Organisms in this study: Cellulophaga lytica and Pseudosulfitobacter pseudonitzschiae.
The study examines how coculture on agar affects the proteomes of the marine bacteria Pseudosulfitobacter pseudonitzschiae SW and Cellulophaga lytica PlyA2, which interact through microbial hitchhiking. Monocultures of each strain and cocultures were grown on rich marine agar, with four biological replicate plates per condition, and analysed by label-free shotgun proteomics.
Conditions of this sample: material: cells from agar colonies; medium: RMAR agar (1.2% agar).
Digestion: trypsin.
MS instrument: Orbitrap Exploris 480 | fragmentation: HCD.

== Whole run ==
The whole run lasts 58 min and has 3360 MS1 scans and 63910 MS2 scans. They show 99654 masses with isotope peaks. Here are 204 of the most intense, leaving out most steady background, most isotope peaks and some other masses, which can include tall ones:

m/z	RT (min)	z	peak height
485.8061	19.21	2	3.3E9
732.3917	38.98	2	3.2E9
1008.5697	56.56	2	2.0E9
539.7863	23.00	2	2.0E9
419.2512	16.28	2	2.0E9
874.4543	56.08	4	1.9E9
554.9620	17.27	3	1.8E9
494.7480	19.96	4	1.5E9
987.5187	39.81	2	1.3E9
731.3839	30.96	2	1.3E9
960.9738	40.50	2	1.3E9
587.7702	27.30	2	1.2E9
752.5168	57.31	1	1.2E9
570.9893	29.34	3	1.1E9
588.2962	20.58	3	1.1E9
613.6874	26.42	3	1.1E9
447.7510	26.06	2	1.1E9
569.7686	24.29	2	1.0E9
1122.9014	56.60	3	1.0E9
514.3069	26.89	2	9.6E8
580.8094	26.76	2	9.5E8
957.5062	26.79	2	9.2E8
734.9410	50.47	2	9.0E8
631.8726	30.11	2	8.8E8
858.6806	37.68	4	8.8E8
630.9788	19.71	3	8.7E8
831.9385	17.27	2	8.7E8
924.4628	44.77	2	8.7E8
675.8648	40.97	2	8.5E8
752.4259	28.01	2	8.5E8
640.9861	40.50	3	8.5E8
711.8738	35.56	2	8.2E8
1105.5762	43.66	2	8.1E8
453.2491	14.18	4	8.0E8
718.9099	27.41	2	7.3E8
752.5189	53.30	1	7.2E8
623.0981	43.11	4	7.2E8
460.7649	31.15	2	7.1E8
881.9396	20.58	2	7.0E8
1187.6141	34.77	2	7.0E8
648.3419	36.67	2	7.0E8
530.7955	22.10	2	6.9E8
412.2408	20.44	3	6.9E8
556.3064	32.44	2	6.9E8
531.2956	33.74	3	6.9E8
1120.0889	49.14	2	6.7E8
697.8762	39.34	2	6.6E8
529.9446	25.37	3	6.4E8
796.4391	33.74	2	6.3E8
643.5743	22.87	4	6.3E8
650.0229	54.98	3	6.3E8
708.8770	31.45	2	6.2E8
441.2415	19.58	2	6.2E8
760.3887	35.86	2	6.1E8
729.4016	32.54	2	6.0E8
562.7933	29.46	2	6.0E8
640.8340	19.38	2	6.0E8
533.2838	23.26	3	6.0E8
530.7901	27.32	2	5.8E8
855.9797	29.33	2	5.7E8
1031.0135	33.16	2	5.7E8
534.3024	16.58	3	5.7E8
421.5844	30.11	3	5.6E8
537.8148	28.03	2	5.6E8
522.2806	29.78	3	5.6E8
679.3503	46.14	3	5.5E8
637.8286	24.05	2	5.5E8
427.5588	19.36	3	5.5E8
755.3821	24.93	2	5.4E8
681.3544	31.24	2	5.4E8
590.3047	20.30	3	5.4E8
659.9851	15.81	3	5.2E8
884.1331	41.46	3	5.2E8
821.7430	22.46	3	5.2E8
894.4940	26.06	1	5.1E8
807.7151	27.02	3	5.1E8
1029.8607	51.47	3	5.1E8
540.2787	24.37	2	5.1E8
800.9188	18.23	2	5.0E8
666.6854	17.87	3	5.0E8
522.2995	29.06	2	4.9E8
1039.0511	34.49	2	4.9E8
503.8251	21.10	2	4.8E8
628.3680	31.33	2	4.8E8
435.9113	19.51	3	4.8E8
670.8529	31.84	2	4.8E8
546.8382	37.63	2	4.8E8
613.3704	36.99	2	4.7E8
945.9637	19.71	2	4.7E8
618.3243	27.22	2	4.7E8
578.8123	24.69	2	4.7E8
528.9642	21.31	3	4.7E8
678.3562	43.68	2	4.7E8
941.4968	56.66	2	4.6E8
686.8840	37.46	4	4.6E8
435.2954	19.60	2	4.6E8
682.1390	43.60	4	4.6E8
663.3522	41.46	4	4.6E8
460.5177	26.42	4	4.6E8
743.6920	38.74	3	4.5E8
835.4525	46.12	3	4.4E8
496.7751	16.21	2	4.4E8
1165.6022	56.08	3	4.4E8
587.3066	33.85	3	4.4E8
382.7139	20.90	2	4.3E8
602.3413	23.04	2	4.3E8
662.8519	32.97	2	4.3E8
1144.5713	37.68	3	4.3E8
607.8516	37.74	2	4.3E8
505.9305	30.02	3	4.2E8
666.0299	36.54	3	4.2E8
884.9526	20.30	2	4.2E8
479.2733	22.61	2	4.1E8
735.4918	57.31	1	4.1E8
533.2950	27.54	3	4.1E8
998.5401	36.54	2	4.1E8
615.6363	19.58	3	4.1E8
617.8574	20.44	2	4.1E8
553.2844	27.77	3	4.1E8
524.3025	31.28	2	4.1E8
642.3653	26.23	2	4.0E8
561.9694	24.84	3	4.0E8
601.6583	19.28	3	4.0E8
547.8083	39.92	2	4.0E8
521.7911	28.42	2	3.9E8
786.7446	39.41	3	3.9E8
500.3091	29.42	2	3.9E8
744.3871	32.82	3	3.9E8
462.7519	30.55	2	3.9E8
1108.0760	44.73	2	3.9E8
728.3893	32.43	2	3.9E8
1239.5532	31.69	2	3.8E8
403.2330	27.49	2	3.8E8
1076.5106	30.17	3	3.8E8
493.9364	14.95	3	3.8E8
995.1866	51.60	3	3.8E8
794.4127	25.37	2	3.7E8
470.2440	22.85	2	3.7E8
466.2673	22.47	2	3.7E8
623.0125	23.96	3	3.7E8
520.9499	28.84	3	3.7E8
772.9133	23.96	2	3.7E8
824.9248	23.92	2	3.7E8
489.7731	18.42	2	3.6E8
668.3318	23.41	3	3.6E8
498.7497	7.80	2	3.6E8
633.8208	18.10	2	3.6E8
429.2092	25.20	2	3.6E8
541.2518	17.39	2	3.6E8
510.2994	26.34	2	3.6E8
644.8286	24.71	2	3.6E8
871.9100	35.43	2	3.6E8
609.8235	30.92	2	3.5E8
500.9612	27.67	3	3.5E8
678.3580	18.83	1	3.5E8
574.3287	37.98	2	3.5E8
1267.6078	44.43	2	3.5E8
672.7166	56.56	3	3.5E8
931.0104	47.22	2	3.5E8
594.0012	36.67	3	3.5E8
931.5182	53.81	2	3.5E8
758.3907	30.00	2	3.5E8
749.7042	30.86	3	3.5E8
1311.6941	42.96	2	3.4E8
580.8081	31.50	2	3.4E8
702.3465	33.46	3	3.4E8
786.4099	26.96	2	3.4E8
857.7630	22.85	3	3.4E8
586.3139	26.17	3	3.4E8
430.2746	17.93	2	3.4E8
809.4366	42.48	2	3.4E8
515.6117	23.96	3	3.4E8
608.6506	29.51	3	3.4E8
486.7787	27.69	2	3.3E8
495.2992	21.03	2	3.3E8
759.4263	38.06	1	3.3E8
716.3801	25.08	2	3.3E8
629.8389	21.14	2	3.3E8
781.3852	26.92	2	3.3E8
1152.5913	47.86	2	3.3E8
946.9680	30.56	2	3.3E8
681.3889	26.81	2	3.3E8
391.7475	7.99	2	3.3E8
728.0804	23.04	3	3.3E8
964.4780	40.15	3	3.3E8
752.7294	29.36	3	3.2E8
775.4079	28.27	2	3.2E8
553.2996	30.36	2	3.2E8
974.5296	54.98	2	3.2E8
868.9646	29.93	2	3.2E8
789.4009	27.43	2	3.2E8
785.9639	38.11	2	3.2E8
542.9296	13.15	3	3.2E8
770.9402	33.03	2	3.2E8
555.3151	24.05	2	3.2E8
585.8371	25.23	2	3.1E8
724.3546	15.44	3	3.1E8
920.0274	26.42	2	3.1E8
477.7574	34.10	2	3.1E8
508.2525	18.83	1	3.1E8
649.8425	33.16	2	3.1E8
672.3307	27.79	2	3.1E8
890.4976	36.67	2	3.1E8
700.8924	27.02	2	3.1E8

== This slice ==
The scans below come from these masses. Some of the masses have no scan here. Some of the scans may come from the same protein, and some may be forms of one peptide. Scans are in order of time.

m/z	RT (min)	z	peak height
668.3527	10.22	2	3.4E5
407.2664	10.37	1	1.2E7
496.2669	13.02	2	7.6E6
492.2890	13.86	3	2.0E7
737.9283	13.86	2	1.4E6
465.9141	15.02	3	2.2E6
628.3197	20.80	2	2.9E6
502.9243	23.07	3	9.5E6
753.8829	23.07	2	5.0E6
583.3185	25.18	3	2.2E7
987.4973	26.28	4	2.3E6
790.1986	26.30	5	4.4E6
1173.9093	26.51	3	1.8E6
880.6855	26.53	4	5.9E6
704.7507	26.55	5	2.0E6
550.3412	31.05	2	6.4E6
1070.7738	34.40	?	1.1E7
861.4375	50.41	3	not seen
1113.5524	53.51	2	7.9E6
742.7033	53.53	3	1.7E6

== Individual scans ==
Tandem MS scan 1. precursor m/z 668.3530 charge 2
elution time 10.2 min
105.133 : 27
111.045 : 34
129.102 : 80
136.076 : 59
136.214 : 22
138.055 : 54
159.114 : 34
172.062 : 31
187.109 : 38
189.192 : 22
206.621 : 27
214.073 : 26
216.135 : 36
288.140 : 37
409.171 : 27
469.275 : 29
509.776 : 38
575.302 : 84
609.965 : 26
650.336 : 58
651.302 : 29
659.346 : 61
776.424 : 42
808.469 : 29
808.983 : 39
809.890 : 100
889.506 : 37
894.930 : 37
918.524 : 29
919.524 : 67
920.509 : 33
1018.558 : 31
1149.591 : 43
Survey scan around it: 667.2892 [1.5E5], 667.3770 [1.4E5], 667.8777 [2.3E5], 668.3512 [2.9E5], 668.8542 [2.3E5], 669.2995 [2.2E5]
Annotation: 129.102 = y1-18, 159.114 = a2, 187.109 = b2, 216.135 = y2-18, 509.776 = y8^2, 575.302 = y9^2, 659.346 = precursor-18^2, 776.424 = y6, 889.506 = y7, 1018.558 = y8, 1149.591 = y9
Rank 1: SVMEIKERESK 0.90

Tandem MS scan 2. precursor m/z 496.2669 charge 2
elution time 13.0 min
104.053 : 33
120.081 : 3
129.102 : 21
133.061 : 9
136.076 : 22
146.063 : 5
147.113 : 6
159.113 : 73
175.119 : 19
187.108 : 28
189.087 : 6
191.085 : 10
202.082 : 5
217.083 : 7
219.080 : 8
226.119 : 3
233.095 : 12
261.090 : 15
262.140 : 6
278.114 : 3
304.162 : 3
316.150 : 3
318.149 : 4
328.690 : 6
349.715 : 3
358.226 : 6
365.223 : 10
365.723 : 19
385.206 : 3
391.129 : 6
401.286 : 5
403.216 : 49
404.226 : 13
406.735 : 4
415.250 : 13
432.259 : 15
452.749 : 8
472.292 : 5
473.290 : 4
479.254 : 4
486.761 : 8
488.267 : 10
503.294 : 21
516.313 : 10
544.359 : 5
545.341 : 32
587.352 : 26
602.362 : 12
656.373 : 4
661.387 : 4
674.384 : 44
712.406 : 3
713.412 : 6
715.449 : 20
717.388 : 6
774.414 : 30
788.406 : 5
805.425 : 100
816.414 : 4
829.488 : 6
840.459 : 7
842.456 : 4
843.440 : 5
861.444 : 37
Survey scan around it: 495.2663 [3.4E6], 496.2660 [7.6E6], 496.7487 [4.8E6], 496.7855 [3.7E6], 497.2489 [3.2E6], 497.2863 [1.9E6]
Against scan 1, the neutral mass is about 344.17 Da lighter. Shared peaks include that scan's b2. Moved by the same mass, divided by the ion's charge: scan 1's y6 to 432.259 (y3 here), y7 to 545.341 (y4 here), y8 to 674.384 (y5 here), y9 to 805.425 (y6 here), y9^2 to 403.216 (y6^2 here).
Annotation: 104.053 = imm. M, 159.113 = a2, 175.119 = y1, 187.108 = b2, 233.095 = internal-ME-28, 261.090 = internal-ME, 304.162 = y2, 318.149 = b3, 328.690 = y5-18^2, 403.216 = y6^2, 432.259 = y3, 452.749 = y7^2, 545.341 = y4, 656.373 = y5-18, 674.384 = y5, 805.425 = y6
Rank 1: SVMEIKER 0.99
Likely co-fragmented peptide: MSGDVVSAAR (2+), giving 219.080 = b2, 391.129 = b4, 404.226 = y4, 503.294 = y5, 602.362 = y6, 717.388 = y7, 774.414 = y8, 861.444 = y9

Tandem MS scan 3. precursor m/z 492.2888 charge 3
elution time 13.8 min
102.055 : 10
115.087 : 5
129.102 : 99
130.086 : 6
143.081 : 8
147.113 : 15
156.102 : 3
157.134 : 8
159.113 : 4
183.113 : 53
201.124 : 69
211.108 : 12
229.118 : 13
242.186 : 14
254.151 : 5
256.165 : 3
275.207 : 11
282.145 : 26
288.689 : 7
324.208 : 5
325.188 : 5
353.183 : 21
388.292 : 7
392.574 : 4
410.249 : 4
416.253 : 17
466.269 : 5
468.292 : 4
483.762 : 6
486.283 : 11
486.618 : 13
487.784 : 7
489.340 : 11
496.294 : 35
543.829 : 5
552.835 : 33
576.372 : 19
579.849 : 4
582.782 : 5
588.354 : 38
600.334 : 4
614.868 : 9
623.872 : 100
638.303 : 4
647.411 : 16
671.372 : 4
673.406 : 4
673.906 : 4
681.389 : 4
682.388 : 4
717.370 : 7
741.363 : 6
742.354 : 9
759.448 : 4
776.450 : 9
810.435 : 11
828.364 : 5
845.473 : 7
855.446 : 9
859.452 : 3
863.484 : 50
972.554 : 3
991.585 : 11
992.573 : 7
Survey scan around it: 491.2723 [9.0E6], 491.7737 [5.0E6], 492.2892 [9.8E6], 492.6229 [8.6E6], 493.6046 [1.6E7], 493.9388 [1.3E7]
Annotation: 102.055 = a1, 115.087 = internal-AA-28, 129.102 = y1-18, 130.086 = y1-17, 143.081 = internal-AA, 147.113 = y1, 201.124 = a2, 211.108 = b2-18, 229.118 = b2, 242.186 = internal-LK, 256.165 = internal-AAL, 275.207 = y2, 282.145 = b3-18, 288.689 = y5^2, 324.208 = y6^2, 353.183 = b4-18, 388.292 = y3, 392.574 = y11^3, 416.253 = y12^3, 466.269 = b5-18, 486.283 = precursor-18^3, 486.618 = precursor-18^3 M+1, 487.784 = y9-17^2, 489.340 = y4, 496.294 = y9^2, 543.829 = y10-18^2, 552.835 = y10^2, 576.372 = y5, 588.354 = y11^2, 614.868 = y12-18^2, 623.872 = y12^2, 647.411 = y6, 673.406 = y13^2, 673.906 = y13^2 M+1, 681.389 = b7-18, 776.450 = y7, 810.435 = b8-18, 845.473 = y8-18, 863.484 = y8, 991.585 = y9
Rank 1: EVAALKSEASTLKK 0.99

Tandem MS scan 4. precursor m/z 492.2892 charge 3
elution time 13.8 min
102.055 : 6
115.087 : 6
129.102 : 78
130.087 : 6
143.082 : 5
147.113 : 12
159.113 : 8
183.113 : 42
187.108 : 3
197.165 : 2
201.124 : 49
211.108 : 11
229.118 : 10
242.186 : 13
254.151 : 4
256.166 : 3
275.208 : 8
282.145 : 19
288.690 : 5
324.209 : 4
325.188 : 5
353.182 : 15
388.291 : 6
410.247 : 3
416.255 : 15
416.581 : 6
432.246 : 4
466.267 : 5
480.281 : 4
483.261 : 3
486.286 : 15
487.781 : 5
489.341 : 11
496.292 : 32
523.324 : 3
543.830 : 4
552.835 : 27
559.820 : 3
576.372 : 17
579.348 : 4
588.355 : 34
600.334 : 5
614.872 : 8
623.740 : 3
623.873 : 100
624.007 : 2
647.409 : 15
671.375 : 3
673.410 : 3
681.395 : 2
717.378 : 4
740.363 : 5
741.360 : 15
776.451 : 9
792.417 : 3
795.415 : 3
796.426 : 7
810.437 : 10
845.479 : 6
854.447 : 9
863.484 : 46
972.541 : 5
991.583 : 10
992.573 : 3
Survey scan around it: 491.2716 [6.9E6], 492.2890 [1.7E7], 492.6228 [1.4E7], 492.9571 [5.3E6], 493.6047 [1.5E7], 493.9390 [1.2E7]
Same precursor as scan 3 and at about the same time. Shared peaks include that scan's y7, y8, y9, y9^2, y10^2, y11^2, y12^2 and y13^2.
Annotation: 102.055 = a1, 115.087 = internal-AA-28, 129.102 = y1-18, 130.087 = y1-17, 143.082 = internal-AA, 147.113 = y1, 201.124 = a2, 211.108 = b2-18, 229.118 = b2, 242.186 = internal-LK, 256.166 = internal-AAL, 275.208 = y2, 282.145 = b3-18, 288.690 = y5^2, 324.209 = y6^2, 353.182 = b4-18, 388.291 = y3, 432.246 = y8^2, 466.267 = b5-18, 486.286 = precursor-18^3, 487.781 = y9-17^2, 489.341 = y4, 496.292 = y9^2, 543.830 = y10-18^2, 552.835 = y10^2, 576.372 = y5, 579.348 = y11-18^2, 588.355 = y11^2, 614.872 = y12-18^2, 623.873 = y12^2, 647.409 = y6, 673.410 = y13^2, 681.395 = b7-18, 776.451 = y7, 810.437 = b8-18, 845.479 = y8-18, 863.484 = y8, 991.583 = y9
Rank 1: EVAALKSEASTLKK 0.99

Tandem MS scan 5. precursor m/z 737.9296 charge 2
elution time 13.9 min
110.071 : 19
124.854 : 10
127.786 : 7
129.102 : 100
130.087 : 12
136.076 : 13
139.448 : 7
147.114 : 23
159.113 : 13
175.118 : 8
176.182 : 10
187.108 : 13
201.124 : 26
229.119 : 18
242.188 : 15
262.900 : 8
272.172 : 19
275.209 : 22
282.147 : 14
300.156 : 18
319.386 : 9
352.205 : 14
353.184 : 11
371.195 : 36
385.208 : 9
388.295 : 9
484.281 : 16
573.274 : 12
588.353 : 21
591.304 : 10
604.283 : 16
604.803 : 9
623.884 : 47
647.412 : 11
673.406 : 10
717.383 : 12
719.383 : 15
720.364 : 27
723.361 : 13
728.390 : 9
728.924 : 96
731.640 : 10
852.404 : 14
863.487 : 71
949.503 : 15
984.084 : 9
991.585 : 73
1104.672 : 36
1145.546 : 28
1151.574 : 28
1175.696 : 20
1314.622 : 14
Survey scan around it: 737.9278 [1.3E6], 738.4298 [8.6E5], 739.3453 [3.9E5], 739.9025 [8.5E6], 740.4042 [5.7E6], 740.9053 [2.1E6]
The same neutral mass as scan 3, at another charge and at about the same time. The peaks in common include scan 3's y2, y3, y6, y8, y9, y11^2, y12^2 and y13^2.
Annotation: 129.102 = y1-18, 130.087 = y1-17, 147.114 = y1, 201.124 = a2, 229.119 = b2, 242.188 = internal-LK, 275.209 = y2, 282.147 = b3-18, 300.156 = b3, 353.184 = b4-18, 371.195 = b4, 388.295 = y3, 484.281 = b5, 588.353 = y11^2, 623.884 = y12^2, 647.412 = y6, 673.406 = y13^2, 728.924 = precursor-18^2, 863.487 = y8, 991.585 = y9, 1104.672 = y10, 1175.696 = y11
Rank 1: EVAALKSEASTLKK 0.99

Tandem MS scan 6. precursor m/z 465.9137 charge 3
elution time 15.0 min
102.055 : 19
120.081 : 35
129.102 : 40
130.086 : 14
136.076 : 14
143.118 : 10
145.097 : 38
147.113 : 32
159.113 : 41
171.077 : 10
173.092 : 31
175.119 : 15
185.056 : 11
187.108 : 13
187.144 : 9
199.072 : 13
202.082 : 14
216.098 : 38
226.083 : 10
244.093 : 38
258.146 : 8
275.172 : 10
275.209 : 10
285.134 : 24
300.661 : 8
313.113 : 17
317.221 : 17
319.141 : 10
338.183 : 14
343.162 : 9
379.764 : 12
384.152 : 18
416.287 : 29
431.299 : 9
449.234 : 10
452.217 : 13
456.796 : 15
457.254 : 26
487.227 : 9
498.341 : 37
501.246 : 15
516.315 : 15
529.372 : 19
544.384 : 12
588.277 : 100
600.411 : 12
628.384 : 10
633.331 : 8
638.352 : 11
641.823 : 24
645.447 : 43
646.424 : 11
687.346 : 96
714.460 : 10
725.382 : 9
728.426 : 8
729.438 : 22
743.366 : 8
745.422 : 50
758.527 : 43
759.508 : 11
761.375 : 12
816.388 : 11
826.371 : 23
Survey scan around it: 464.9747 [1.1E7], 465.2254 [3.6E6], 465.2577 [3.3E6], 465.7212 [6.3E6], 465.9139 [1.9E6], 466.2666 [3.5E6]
Annotation: 129.102 = y1-18, 130.086 = y1-17, 136.076 = imm. Y, 147.113 = y1, 258.146 = y2-17, 275.172 = y2, 300.661 = b5^2, 638.352 = y5, 641.823 = y11^2, 725.382 = y6
Rank 1: ISRQDASSYIQK 0.90

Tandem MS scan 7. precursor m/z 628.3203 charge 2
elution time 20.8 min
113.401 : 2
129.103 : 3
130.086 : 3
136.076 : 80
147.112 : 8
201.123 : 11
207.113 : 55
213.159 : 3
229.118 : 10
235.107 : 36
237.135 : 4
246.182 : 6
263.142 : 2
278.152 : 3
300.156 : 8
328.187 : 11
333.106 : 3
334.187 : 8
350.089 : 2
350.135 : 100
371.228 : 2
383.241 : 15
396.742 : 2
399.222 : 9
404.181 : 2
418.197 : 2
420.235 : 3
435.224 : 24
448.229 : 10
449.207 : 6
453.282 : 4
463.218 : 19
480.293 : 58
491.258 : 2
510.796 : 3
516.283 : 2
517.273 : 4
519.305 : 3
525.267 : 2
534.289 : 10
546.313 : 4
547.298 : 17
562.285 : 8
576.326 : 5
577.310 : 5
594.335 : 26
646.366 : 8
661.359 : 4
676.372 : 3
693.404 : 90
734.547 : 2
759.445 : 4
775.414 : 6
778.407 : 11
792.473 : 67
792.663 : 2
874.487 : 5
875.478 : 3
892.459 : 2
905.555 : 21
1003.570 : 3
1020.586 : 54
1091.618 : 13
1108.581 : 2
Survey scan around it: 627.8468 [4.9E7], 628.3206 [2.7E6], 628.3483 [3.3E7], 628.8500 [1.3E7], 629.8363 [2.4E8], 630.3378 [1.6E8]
Annotation: nothing assigned
Rank 1: no reliable match
Several fragments fit a peptide of similar m/z: YADLVVNPHVK (2+), giving 147.112 = y1, 235.107 = b2, 246.182 = y2, 350.135 = b3, 383.241 = y3, 463.218 = b4, 480.293 = y4, 562.285 = b5, 594.335 = y5, 661.359 = b6, 693.404 = y6, 792.473 = y7, 905.555 = y8, 1020.586 = y9, 1091.618 = y10, 1108.581 = b10

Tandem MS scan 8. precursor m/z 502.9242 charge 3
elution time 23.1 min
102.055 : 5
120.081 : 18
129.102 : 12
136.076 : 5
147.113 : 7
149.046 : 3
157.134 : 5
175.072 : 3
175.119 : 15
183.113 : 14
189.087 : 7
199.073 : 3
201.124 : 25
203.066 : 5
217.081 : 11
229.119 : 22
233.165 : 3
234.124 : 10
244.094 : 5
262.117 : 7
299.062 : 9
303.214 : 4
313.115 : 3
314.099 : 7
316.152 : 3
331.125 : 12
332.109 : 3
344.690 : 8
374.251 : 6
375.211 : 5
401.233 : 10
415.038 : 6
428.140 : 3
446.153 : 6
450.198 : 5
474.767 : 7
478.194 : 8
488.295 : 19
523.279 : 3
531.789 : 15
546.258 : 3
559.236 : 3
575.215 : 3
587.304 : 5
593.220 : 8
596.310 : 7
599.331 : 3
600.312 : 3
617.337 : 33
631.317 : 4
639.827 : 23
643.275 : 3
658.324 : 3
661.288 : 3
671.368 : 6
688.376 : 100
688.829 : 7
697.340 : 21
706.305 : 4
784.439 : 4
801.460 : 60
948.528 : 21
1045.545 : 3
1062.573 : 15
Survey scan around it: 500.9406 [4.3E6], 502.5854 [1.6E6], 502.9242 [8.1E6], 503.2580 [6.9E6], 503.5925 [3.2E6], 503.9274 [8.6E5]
Annotation: 102.055 = imm. E, 120.081 = imm. F, 175.072 = internal-DS-28, 175.119 = y1, 189.087 = internal-SE-28, 199.073 = internal-SE-18, 201.124 = a2, 203.066 = internal-DS, 217.081 = internal-SE, 229.119 = b2, 234.124 = internal-NF-28, 244.094 = internal-EN, 262.117 = internal-NF, 303.214 = y2, 313.115 = internal-SEN-18, 314.099 = internal-DSE-18, 316.152 = b3, 331.125 = internal-SEN, 332.109 = internal-DSE, 344.690 = y6^2, 374.251 = y3, 401.233 = y7^2, 446.153 = internal-DSEN, 474.767 = y8^2, 478.194 = internal-SENF, 488.295 = y4, 523.279 = y9-17^2, 531.789 = y9^2, 559.236 = b5, 587.304 = y10-18^2, 596.310 = y10^2, 599.331 = y5-18, 600.312 = y5-17, 617.337 = y5, 631.317 = y11-17^2, 639.827 = y11^2, 688.376 = y6, 688.829 = y12-17^2, 697.340 = y12^2, 706.305 = b6, 784.439 = y7-17, 801.460 = y7, 948.528 = y8, 1045.545 = y9-17, 1062.573 = y9
Rank 1: LDSENFLAENAKR 0.99

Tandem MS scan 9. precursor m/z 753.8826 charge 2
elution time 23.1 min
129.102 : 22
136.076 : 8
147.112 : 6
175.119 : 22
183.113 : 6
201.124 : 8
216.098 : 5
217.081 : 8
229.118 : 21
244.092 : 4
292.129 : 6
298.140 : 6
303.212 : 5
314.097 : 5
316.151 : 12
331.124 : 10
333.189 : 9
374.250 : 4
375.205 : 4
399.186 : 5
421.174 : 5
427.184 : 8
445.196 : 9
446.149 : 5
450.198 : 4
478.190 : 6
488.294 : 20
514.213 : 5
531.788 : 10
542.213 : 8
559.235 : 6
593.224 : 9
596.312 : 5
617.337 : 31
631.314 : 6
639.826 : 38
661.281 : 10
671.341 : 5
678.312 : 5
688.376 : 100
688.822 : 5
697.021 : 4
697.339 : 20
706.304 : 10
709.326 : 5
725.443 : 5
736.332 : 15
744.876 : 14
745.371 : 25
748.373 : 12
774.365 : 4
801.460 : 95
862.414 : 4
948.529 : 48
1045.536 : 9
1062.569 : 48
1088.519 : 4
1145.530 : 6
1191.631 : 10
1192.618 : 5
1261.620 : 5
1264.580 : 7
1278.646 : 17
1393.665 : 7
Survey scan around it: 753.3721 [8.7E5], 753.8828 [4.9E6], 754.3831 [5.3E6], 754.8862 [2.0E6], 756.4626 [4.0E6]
The same neutral mass as scan 8, at another charge and at about the same time. Shared peaks include scan 8's y6, y7, y8, y9, y9^2, y10^2, y11^2 and y12^2.
Annotation: 175.119 = y1, 201.124 = a2, 216.098 = internal-EN-28, 217.081 = internal-SE, 229.118 = b2, 244.092 = internal-EN, 298.140 = b3-18, 303.212 = y2, 316.151 = b3, 331.124 = internal-SEN, 374.250 = y3, 375.205 = internal-NFL, 427.184 = b4-18, 445.196 = b4, 446.149 = internal-DSEN, 488.294 = y4, 531.788 = y9^2, 542.213 = b5-17, 559.235 = b5, 596.312 = y10^2, 617.337 = y5, 631.314 = y11-17^2, 639.826 = y11^2, 671.341 = y6-17, 678.312 = a6, 688.376 = y6, 688.822 = y12-17^2, 697.339 = y12^2, 706.304 = b6, 744.876 = precursor-18^2, 745.371 = precursor-17^2, 801.460 = y7, 948.529 = y8, 1045.536 = y9-17, 1062.569 = y9, 1261.620 = y11-17, 1278.646 = y11, 1393.665 = y12
Rank 1: LDSENFLAENAKR 0.99

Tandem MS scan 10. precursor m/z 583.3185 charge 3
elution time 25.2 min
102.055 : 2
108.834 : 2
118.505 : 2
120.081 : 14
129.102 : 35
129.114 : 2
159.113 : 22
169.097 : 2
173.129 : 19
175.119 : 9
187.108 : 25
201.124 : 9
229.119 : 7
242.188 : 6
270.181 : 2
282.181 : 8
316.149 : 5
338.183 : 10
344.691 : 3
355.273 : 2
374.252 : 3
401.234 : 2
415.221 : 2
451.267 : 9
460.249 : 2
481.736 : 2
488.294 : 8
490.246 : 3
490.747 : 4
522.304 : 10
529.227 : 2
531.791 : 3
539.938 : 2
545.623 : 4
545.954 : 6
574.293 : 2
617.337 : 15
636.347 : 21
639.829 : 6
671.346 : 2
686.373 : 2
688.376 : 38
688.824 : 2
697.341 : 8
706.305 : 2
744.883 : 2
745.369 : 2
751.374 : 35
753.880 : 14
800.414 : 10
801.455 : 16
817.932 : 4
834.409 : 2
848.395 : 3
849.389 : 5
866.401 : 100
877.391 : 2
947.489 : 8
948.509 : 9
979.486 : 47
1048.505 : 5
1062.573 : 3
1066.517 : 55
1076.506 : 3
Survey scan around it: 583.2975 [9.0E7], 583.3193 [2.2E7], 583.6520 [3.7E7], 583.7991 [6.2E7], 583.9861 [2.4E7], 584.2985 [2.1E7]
Relative to scan 8, this peptide measures about 241.18 Da heavier. Recurring here: scan 8's y6, y6^2, y7, y7^2, y9, y9^2, y11^2 and y12^2. Shifted by that mass: scan 8's b5 to 800.414 (b7 here), b6 to 947.489 (b8 here).
Annotation: 102.055 = imm. E, 120.081 = imm. F, 129.114 = imm. R, 175.119 = y1, 242.188 = b2, 316.149 = internal-LDS, 344.691 = y6^2, 355.273 = b3, 374.252 = y3, 401.234 = y7^2, 488.294 = y4, 531.791 = y9^2, 545.623 = y14^3, 545.954 = y14^3 M+1, 617.337 = y5, 639.829 = y11^2, 671.346 = y6-17, 686.373 = b6, 688.376 = y6, 688.824 = y12-17^2, 697.341 = y12^2, 744.883 = y13-18^2, 745.369 = y13-17^2, 753.880 = y13^2, 800.414 = b7, 801.455 = y7, 817.932 = y14^2, 947.489 = b8, 1062.573 = y9
Rank 1: LKLDSENFLAENAKR 0.99
Likely co-fragmented peptide: VSIDDNALYR (2+), giving 187.108 = b2, 338.183 = y2, 415.221 = b4, 451.267 = y3, 522.304 = y4, 636.347 = y5, 751.374 = y6, 866.401 = y7, 979.486 = y8, 1066.517 = y9

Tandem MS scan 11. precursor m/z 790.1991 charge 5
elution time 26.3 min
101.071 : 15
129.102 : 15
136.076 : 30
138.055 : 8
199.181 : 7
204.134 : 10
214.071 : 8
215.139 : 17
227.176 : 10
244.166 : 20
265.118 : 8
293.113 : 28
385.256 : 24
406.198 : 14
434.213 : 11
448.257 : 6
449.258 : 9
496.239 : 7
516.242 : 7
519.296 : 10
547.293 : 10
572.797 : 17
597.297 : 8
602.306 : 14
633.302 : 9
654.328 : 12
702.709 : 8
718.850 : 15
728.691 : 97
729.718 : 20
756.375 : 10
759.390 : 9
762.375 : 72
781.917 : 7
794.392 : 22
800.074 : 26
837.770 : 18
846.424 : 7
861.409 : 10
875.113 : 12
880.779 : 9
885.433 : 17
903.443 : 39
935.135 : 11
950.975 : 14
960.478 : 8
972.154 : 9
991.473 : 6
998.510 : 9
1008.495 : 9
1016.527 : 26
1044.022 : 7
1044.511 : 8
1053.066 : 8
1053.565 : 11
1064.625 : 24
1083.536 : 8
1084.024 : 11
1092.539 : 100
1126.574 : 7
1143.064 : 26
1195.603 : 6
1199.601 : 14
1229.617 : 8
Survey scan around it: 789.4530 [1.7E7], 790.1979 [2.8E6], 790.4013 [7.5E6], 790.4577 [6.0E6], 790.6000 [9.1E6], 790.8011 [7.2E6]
Annotation: 101.071 = imm. Q, 129.102 = y1-18, 136.076 = imm. Y, 199.181 = internal-IL-28, 204.134 = y2, 215.139 = internal-LT, 227.176 = internal-IL, 265.118 = internal-YE-28, 293.113 = internal-YE, 406.198 = internal-YEI, 496.239 = y4, 572.797 = b11^2, 597.297 = internal-PADGQK, 602.306 = y10^2, 633.302 = y5, 654.328 = b12^2, 718.850 = b13^2, 728.691 = y20^3, 759.390 = b7, 762.375 = y21^3, 794.392 = y14^2, 800.074 = y22^3, 837.770 = y23^3, 846.424 = b8, 861.409 = y7, 880.779 = y24^3, 885.433 = b9-18, 903.443 = b9, 935.135 = y25^3, 950.975 = y17^2, 960.478 = y8, 998.510 = b10-18, 1008.495 = y18^2, 1016.527 = b10, 1083.536 = y20-18^2, 1084.024 = y20-17^2, 1092.539 = y20^2, 1126.574 = b11-18, 1143.064 = y21^2, 1199.601 = y22^2
Rank 1: EGIKTTESGLQYEILTPADGQKPTADDKVEVHYEGK 0.99

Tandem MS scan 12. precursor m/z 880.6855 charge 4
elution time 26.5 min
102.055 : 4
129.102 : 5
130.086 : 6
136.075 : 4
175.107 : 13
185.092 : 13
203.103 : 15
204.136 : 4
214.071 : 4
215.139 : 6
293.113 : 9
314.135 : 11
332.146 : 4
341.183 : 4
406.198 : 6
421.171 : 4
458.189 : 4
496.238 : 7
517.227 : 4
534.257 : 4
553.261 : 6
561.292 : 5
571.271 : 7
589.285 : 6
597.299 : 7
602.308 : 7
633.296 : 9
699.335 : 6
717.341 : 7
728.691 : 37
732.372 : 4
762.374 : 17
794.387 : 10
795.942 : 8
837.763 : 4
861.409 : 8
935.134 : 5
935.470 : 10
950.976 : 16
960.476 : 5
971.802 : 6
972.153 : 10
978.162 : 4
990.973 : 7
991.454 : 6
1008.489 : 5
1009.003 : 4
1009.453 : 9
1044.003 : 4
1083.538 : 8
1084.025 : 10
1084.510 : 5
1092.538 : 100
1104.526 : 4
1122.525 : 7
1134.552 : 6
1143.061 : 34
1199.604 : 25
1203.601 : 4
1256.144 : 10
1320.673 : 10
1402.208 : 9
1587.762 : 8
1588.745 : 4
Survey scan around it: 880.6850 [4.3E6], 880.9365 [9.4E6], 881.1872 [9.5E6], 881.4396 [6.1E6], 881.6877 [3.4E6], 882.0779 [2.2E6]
Relative to scan 11, the neutral mass is about 427.25 Da lighter. Recurring here: that scan's y18^2, y20^2, y20^3, y21^2, y21^3, y22^2, y23^3 and y25^3. Shifted by that mass: that scan's b7 to 332.146 (b3 here), b10 to 589.285 (b6 here).
Annotation: 102.055 = imm. E, 129.102 = y1-18, 130.086 = y1-17, 136.075 = imm. Y, 175.107 = a2, 185.092 = b2-18, 203.103 = b2, 204.136 = y2, 215.139 = internal-LT, 293.113 = internal-YE, 314.135 = b3-18, 332.146 = b3, 406.198 = internal-YEI, 421.171 = internal-QYE, 458.189 = b5-18, 496.238 = y4, 534.257 = internal-LQYE, 561.292 = a6, 571.271 = b6-18, 589.285 = b6, 597.299 = internal-PADGQK, 602.308 = y10^2, 633.296 = y5, 699.335 = b7-18, 717.341 = b7, 728.691 = y20^3, 732.372 = y6, 762.374 = y21^3, 794.387 = y14^2, 837.763 = y23^3, 861.409 = y7, 935.134 = y25^3, 935.470 = y25^3 M+1, 950.976 = y17^2, 960.476 = y8, 991.454 = b9-18, 1008.489 = y18^2, 1009.453 = b9, 1044.003 = y19^2, 1083.538 = y20-18^2, 1084.025 = y20-17^2, 1092.538 = y20^2, 1104.526 = b10-18, 1122.525 = b10, 1134.552 = y21-17^2, 1143.061 = y21^2, 1199.604 = y22^2, 1203.601 = y10, 1256.144 = y23^2, 1320.673 = y24^2, 1402.208 = y25^2, 1587.762 = y14
Rank 1: TTESGLQYEILTPADGQKPTADDKVEVHYEGK 0.99

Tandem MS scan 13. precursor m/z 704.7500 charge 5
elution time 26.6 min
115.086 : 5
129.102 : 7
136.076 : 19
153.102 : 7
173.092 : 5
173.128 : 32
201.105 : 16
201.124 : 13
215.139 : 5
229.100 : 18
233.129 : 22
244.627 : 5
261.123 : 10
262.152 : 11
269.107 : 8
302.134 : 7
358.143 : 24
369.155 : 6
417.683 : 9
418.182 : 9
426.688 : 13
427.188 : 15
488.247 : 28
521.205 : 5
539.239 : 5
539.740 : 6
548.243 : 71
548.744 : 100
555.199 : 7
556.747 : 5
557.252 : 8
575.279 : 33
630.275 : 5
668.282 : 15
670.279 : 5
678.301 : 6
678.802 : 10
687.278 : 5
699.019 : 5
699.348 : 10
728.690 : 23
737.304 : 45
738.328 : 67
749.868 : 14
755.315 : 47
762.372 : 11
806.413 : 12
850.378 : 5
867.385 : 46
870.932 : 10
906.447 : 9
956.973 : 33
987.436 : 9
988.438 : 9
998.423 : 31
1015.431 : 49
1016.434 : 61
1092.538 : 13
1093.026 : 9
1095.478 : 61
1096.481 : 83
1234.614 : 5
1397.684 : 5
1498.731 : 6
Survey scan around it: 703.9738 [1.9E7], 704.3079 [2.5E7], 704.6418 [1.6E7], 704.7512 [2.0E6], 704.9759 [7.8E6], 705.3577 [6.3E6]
The same neutral mass as scan 12, at another charge and at about the same time. Shared peaks include scan 12's y20^2, y20^3 and y21^3.
Annotation: 129.102 = y1-18, 136.076 = imm. Y, 728.690 = y20^3, 762.372 = y21^3, 1092.538 = y20^2, 1093.026 = b21-17^2
Rank 1: TTESGLQYEILTPADGQKPTADDKVEVHYEGK 0.60
Likely co-fragmented peptide: MHGNDLSPYPMEYSPESR (3+), giving 262.152 = y2, 269.107 = b2, 488.247 = y4, 555.199 = b5, 575.279 = y5, 668.282 = b6, 755.315 = b7, 867.385 = y7, 998.423 = y8, 1015.431 = b9, 1095.478 = y9

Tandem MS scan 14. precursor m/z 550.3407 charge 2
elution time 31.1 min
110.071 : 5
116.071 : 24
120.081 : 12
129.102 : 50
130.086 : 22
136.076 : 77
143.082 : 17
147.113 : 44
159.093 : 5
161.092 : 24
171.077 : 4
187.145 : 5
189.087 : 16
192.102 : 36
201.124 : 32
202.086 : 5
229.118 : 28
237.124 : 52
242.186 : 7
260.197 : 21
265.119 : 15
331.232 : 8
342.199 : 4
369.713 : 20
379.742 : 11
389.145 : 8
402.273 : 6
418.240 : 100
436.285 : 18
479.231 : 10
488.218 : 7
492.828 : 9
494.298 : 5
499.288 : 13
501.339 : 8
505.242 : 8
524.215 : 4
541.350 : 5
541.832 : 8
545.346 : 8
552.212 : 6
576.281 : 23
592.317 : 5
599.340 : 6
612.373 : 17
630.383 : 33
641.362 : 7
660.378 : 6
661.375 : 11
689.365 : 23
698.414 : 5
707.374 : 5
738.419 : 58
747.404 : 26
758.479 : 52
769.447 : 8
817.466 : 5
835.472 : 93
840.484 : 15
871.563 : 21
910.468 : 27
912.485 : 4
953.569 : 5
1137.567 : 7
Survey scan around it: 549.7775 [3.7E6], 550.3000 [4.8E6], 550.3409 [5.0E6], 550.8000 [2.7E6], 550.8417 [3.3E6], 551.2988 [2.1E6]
Annotation: 129.102 = y1-18, 130.086 = y1-17, 147.113 = y1, 201.124 = a2, 229.118 = b2, 242.186 = y2-18, 260.197 = y2, 331.232 = y3, 342.199 = b3, 379.742 = y7^2, 402.273 = y4, 436.285 = y8^2, 492.828 = y9^2, 501.339 = y5, 541.832 = precursor-17^2, 599.340 = b5, 612.373 = y6-18, 630.383 = y6, 698.414 = b6, 758.479 = y7, 769.447 = b7, 840.484 = b8, 871.563 = y8, 953.569 = b9
Rank 1: DLIKEVAALK 0.99
Likely co-fragmented peptide: YTPPFYAIK (2+), giving 265.119 = b2, 494.298 = y4, 641.362 = y5, 738.419 = y6, 835.472 = y7

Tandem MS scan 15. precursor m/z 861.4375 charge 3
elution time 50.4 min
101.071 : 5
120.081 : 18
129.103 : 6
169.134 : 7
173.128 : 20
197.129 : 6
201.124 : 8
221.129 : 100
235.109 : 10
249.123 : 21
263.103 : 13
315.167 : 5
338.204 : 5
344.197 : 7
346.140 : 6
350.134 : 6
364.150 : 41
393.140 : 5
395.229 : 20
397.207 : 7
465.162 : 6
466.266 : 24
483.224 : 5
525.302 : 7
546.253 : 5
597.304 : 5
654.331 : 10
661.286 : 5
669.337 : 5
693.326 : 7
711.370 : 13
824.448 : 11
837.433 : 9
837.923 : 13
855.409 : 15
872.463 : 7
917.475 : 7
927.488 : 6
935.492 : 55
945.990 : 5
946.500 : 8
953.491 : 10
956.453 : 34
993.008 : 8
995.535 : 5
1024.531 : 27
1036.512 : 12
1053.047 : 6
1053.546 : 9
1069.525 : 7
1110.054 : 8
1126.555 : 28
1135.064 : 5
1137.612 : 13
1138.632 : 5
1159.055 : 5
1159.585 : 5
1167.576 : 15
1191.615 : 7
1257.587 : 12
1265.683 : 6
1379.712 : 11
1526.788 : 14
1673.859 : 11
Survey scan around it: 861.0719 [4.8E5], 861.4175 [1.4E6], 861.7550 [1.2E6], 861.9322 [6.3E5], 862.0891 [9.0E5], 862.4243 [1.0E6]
Annotation: 120.081 = imm. F, 173.128 = a2, 201.124 = b2, 315.167 = b3, 872.463 = y16^2, 917.475 = y8, 945.990 = y17^2, 946.500 = y17^2 M+1, 995.535 = y18^2, 1053.047 = y19^2, 1053.546 = y19^2 M+1, 1191.615 = y21^2
Rank 1: SINYDVFAVALEETLNGNEKISR 0.90
Likely co-fragmented peptide: TFDFSDPVFFNQIAELGEKYSK (3+), giving 249.123 = b2, 364.150 = b3, 397.207 = y3, 525.302 = y4, 711.370 = y6, 824.448 = y7, 953.491 = y8, 1024.531 = y9, 1137.612 = y10, 1379.712 = y12, 1526.788 = y13, 1673.859 = y14

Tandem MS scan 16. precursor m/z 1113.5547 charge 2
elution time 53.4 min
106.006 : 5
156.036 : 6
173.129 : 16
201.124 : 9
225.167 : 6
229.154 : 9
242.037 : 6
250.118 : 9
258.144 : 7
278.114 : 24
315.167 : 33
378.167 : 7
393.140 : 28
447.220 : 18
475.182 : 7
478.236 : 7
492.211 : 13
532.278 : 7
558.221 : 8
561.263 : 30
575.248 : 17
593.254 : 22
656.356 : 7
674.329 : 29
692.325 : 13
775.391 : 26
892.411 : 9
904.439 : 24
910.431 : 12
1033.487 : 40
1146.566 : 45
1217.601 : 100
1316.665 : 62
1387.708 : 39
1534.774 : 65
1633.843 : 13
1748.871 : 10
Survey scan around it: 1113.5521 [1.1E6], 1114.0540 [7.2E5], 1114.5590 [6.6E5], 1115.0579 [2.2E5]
Annotation: 173.129 = a2, 201.124 = b2, 250.118 = internal-NY-28, 258.144 = y2-18, 278.114 = internal-NY, 315.167 = b3, 378.167 = internal-YDV, 393.140 = internal-NYD, 447.220 = y4, 492.211 = internal-NYDV, 561.263 = y5, 575.248 = b5-18, 593.254 = b5, 692.325 = b6, 775.391 = y7, 904.439 = y8, 910.431 = b8, 1033.487 = y9, 1146.566 = y10, 1217.601 = y11, 1316.665 = y12, 1387.708 = y13, 1534.774 = y14, 1633.843 = y15, 1748.871 = y16
Rank 1: SINYDVFAVALEETLNGNEK 0.99

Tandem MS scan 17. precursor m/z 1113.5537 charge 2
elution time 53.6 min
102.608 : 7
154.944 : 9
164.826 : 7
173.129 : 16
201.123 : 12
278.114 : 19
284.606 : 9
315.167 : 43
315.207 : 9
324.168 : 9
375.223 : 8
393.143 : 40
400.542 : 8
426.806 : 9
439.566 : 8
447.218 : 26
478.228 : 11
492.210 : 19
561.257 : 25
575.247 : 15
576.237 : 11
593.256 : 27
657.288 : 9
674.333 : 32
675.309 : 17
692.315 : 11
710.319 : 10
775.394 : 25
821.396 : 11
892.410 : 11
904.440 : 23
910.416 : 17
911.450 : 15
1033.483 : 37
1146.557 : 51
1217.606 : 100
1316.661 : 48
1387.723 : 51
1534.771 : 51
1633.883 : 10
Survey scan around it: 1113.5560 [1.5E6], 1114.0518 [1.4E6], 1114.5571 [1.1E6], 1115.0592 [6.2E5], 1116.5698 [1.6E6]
The same precursor as scan 16 and at about the same time. Shared peaks include that scan's y7, y8, y9, y10, y11, y12, y13 and y14.
Annotation: 173.129 = a2, 201.123 = b2, 278.114 = internal-NY, 315.167 = b3, 447.218 = y4, 478.228 = b4, 492.210 = internal-NYDV, 561.257 = y5, 575.247 = b5-18, 576.237 = b5-17, 593.256 = b5, 674.333 = y6, 675.309 = b6-17, 692.315 = b6, 775.394 = y7, 821.396 = b7-18, 892.410 = b8-18, 904.440 = y8, 910.416 = b8, 1033.483 = y9, 1146.557 = y10, 1217.606 = y11, 1316.661 = y12, 1387.723 = y13, 1534.771 = y14
Rank 1: SINYDVFAVALEETLNGNEK 0.99

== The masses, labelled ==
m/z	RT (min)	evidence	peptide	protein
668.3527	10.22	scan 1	SVMEIKERESK	Peptidyl-prolyl cis-trans isomerase (F0RHY6)
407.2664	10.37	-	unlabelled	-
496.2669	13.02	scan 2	SVMEIKER	Peptidyl-prolyl cis-trans isomerase (F0RHY6)
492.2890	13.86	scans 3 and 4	EVAALKSEASTLKK	Peptidyl-prolyl cis-trans isomerase (F0RHY6)
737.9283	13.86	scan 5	EVAALKSEASTLKK	Peptidyl-prolyl cis-trans isomerase (F0RHY6)
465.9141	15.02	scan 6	ISRQDASSYIQK	Peptidyl-prolyl cis-trans isomerase (F0RHY6)
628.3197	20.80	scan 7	unlabelled	-
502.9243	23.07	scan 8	LDSENFLAENAKR	Peptidyl-prolyl cis-trans isomerase (F0RHY6)
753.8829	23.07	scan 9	LDSENFLAENAKR	Peptidyl-prolyl cis-trans isomerase (F0RHY6)
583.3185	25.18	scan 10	LKLDSENFLAENAKR	Peptidyl-prolyl cis-trans isomerase (F0RHY6)
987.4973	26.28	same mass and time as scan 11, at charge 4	EGIKTTESGLQYEILTPADGQKPTADDKVEVHYEGK	Peptidyl-prolyl cis-trans isomerase (F0RHY6)
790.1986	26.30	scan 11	EGIKTTESGLQYEILTPADGQKPTADDKVEVHYEGK	Peptidyl-prolyl cis-trans isomerase (F0RHY6)
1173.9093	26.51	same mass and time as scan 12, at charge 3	TTESGLQYEILTPADGQKPTADDKVEVHYEGK	Peptidyl-prolyl cis-trans isomerase (F0RHY6)
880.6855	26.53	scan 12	TTESGLQYEILTPADGQKPTADDKVEVHYEGK	Peptidyl-prolyl cis-trans isomerase (F0RHY6)
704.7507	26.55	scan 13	TTESGLQYEILTPADGQKPTADDKVEVHYEGK (uncertain)	Peptidyl-prolyl cis-trans isomerase (F0RHY6), if the peptide is right
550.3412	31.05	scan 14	DLIKEVAALK	Peptidyl-prolyl cis-trans isomerase (F0RHY6)
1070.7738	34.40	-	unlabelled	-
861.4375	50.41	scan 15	SINYDVFAVALEETLNGNEKISR	Peptidyl-prolyl cis-trans isomerase (F0RHY6)
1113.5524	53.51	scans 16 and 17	SINYDVFAVALEETLNGNEK	Peptidyl-prolyl cis-trans isomerase (F0RHY6)
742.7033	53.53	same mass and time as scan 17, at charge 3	SINYDVFAVALEETLNGNEK	Peptidyl-prolyl cis-trans isomerase (F0RHY6)

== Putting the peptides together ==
- Scans 1, 2, 3, 4, 5, 6, 8, 9, 10, 11, 12, 14, 15, 16 and 17: 11 peptides of Peptidyl-prolyl cis-trans isomerase (Celly_1423, F0RHY6). These scans cover residues 24-41, 80-122 and 124-174 of its 250 residues. Scan 13 may belong here too.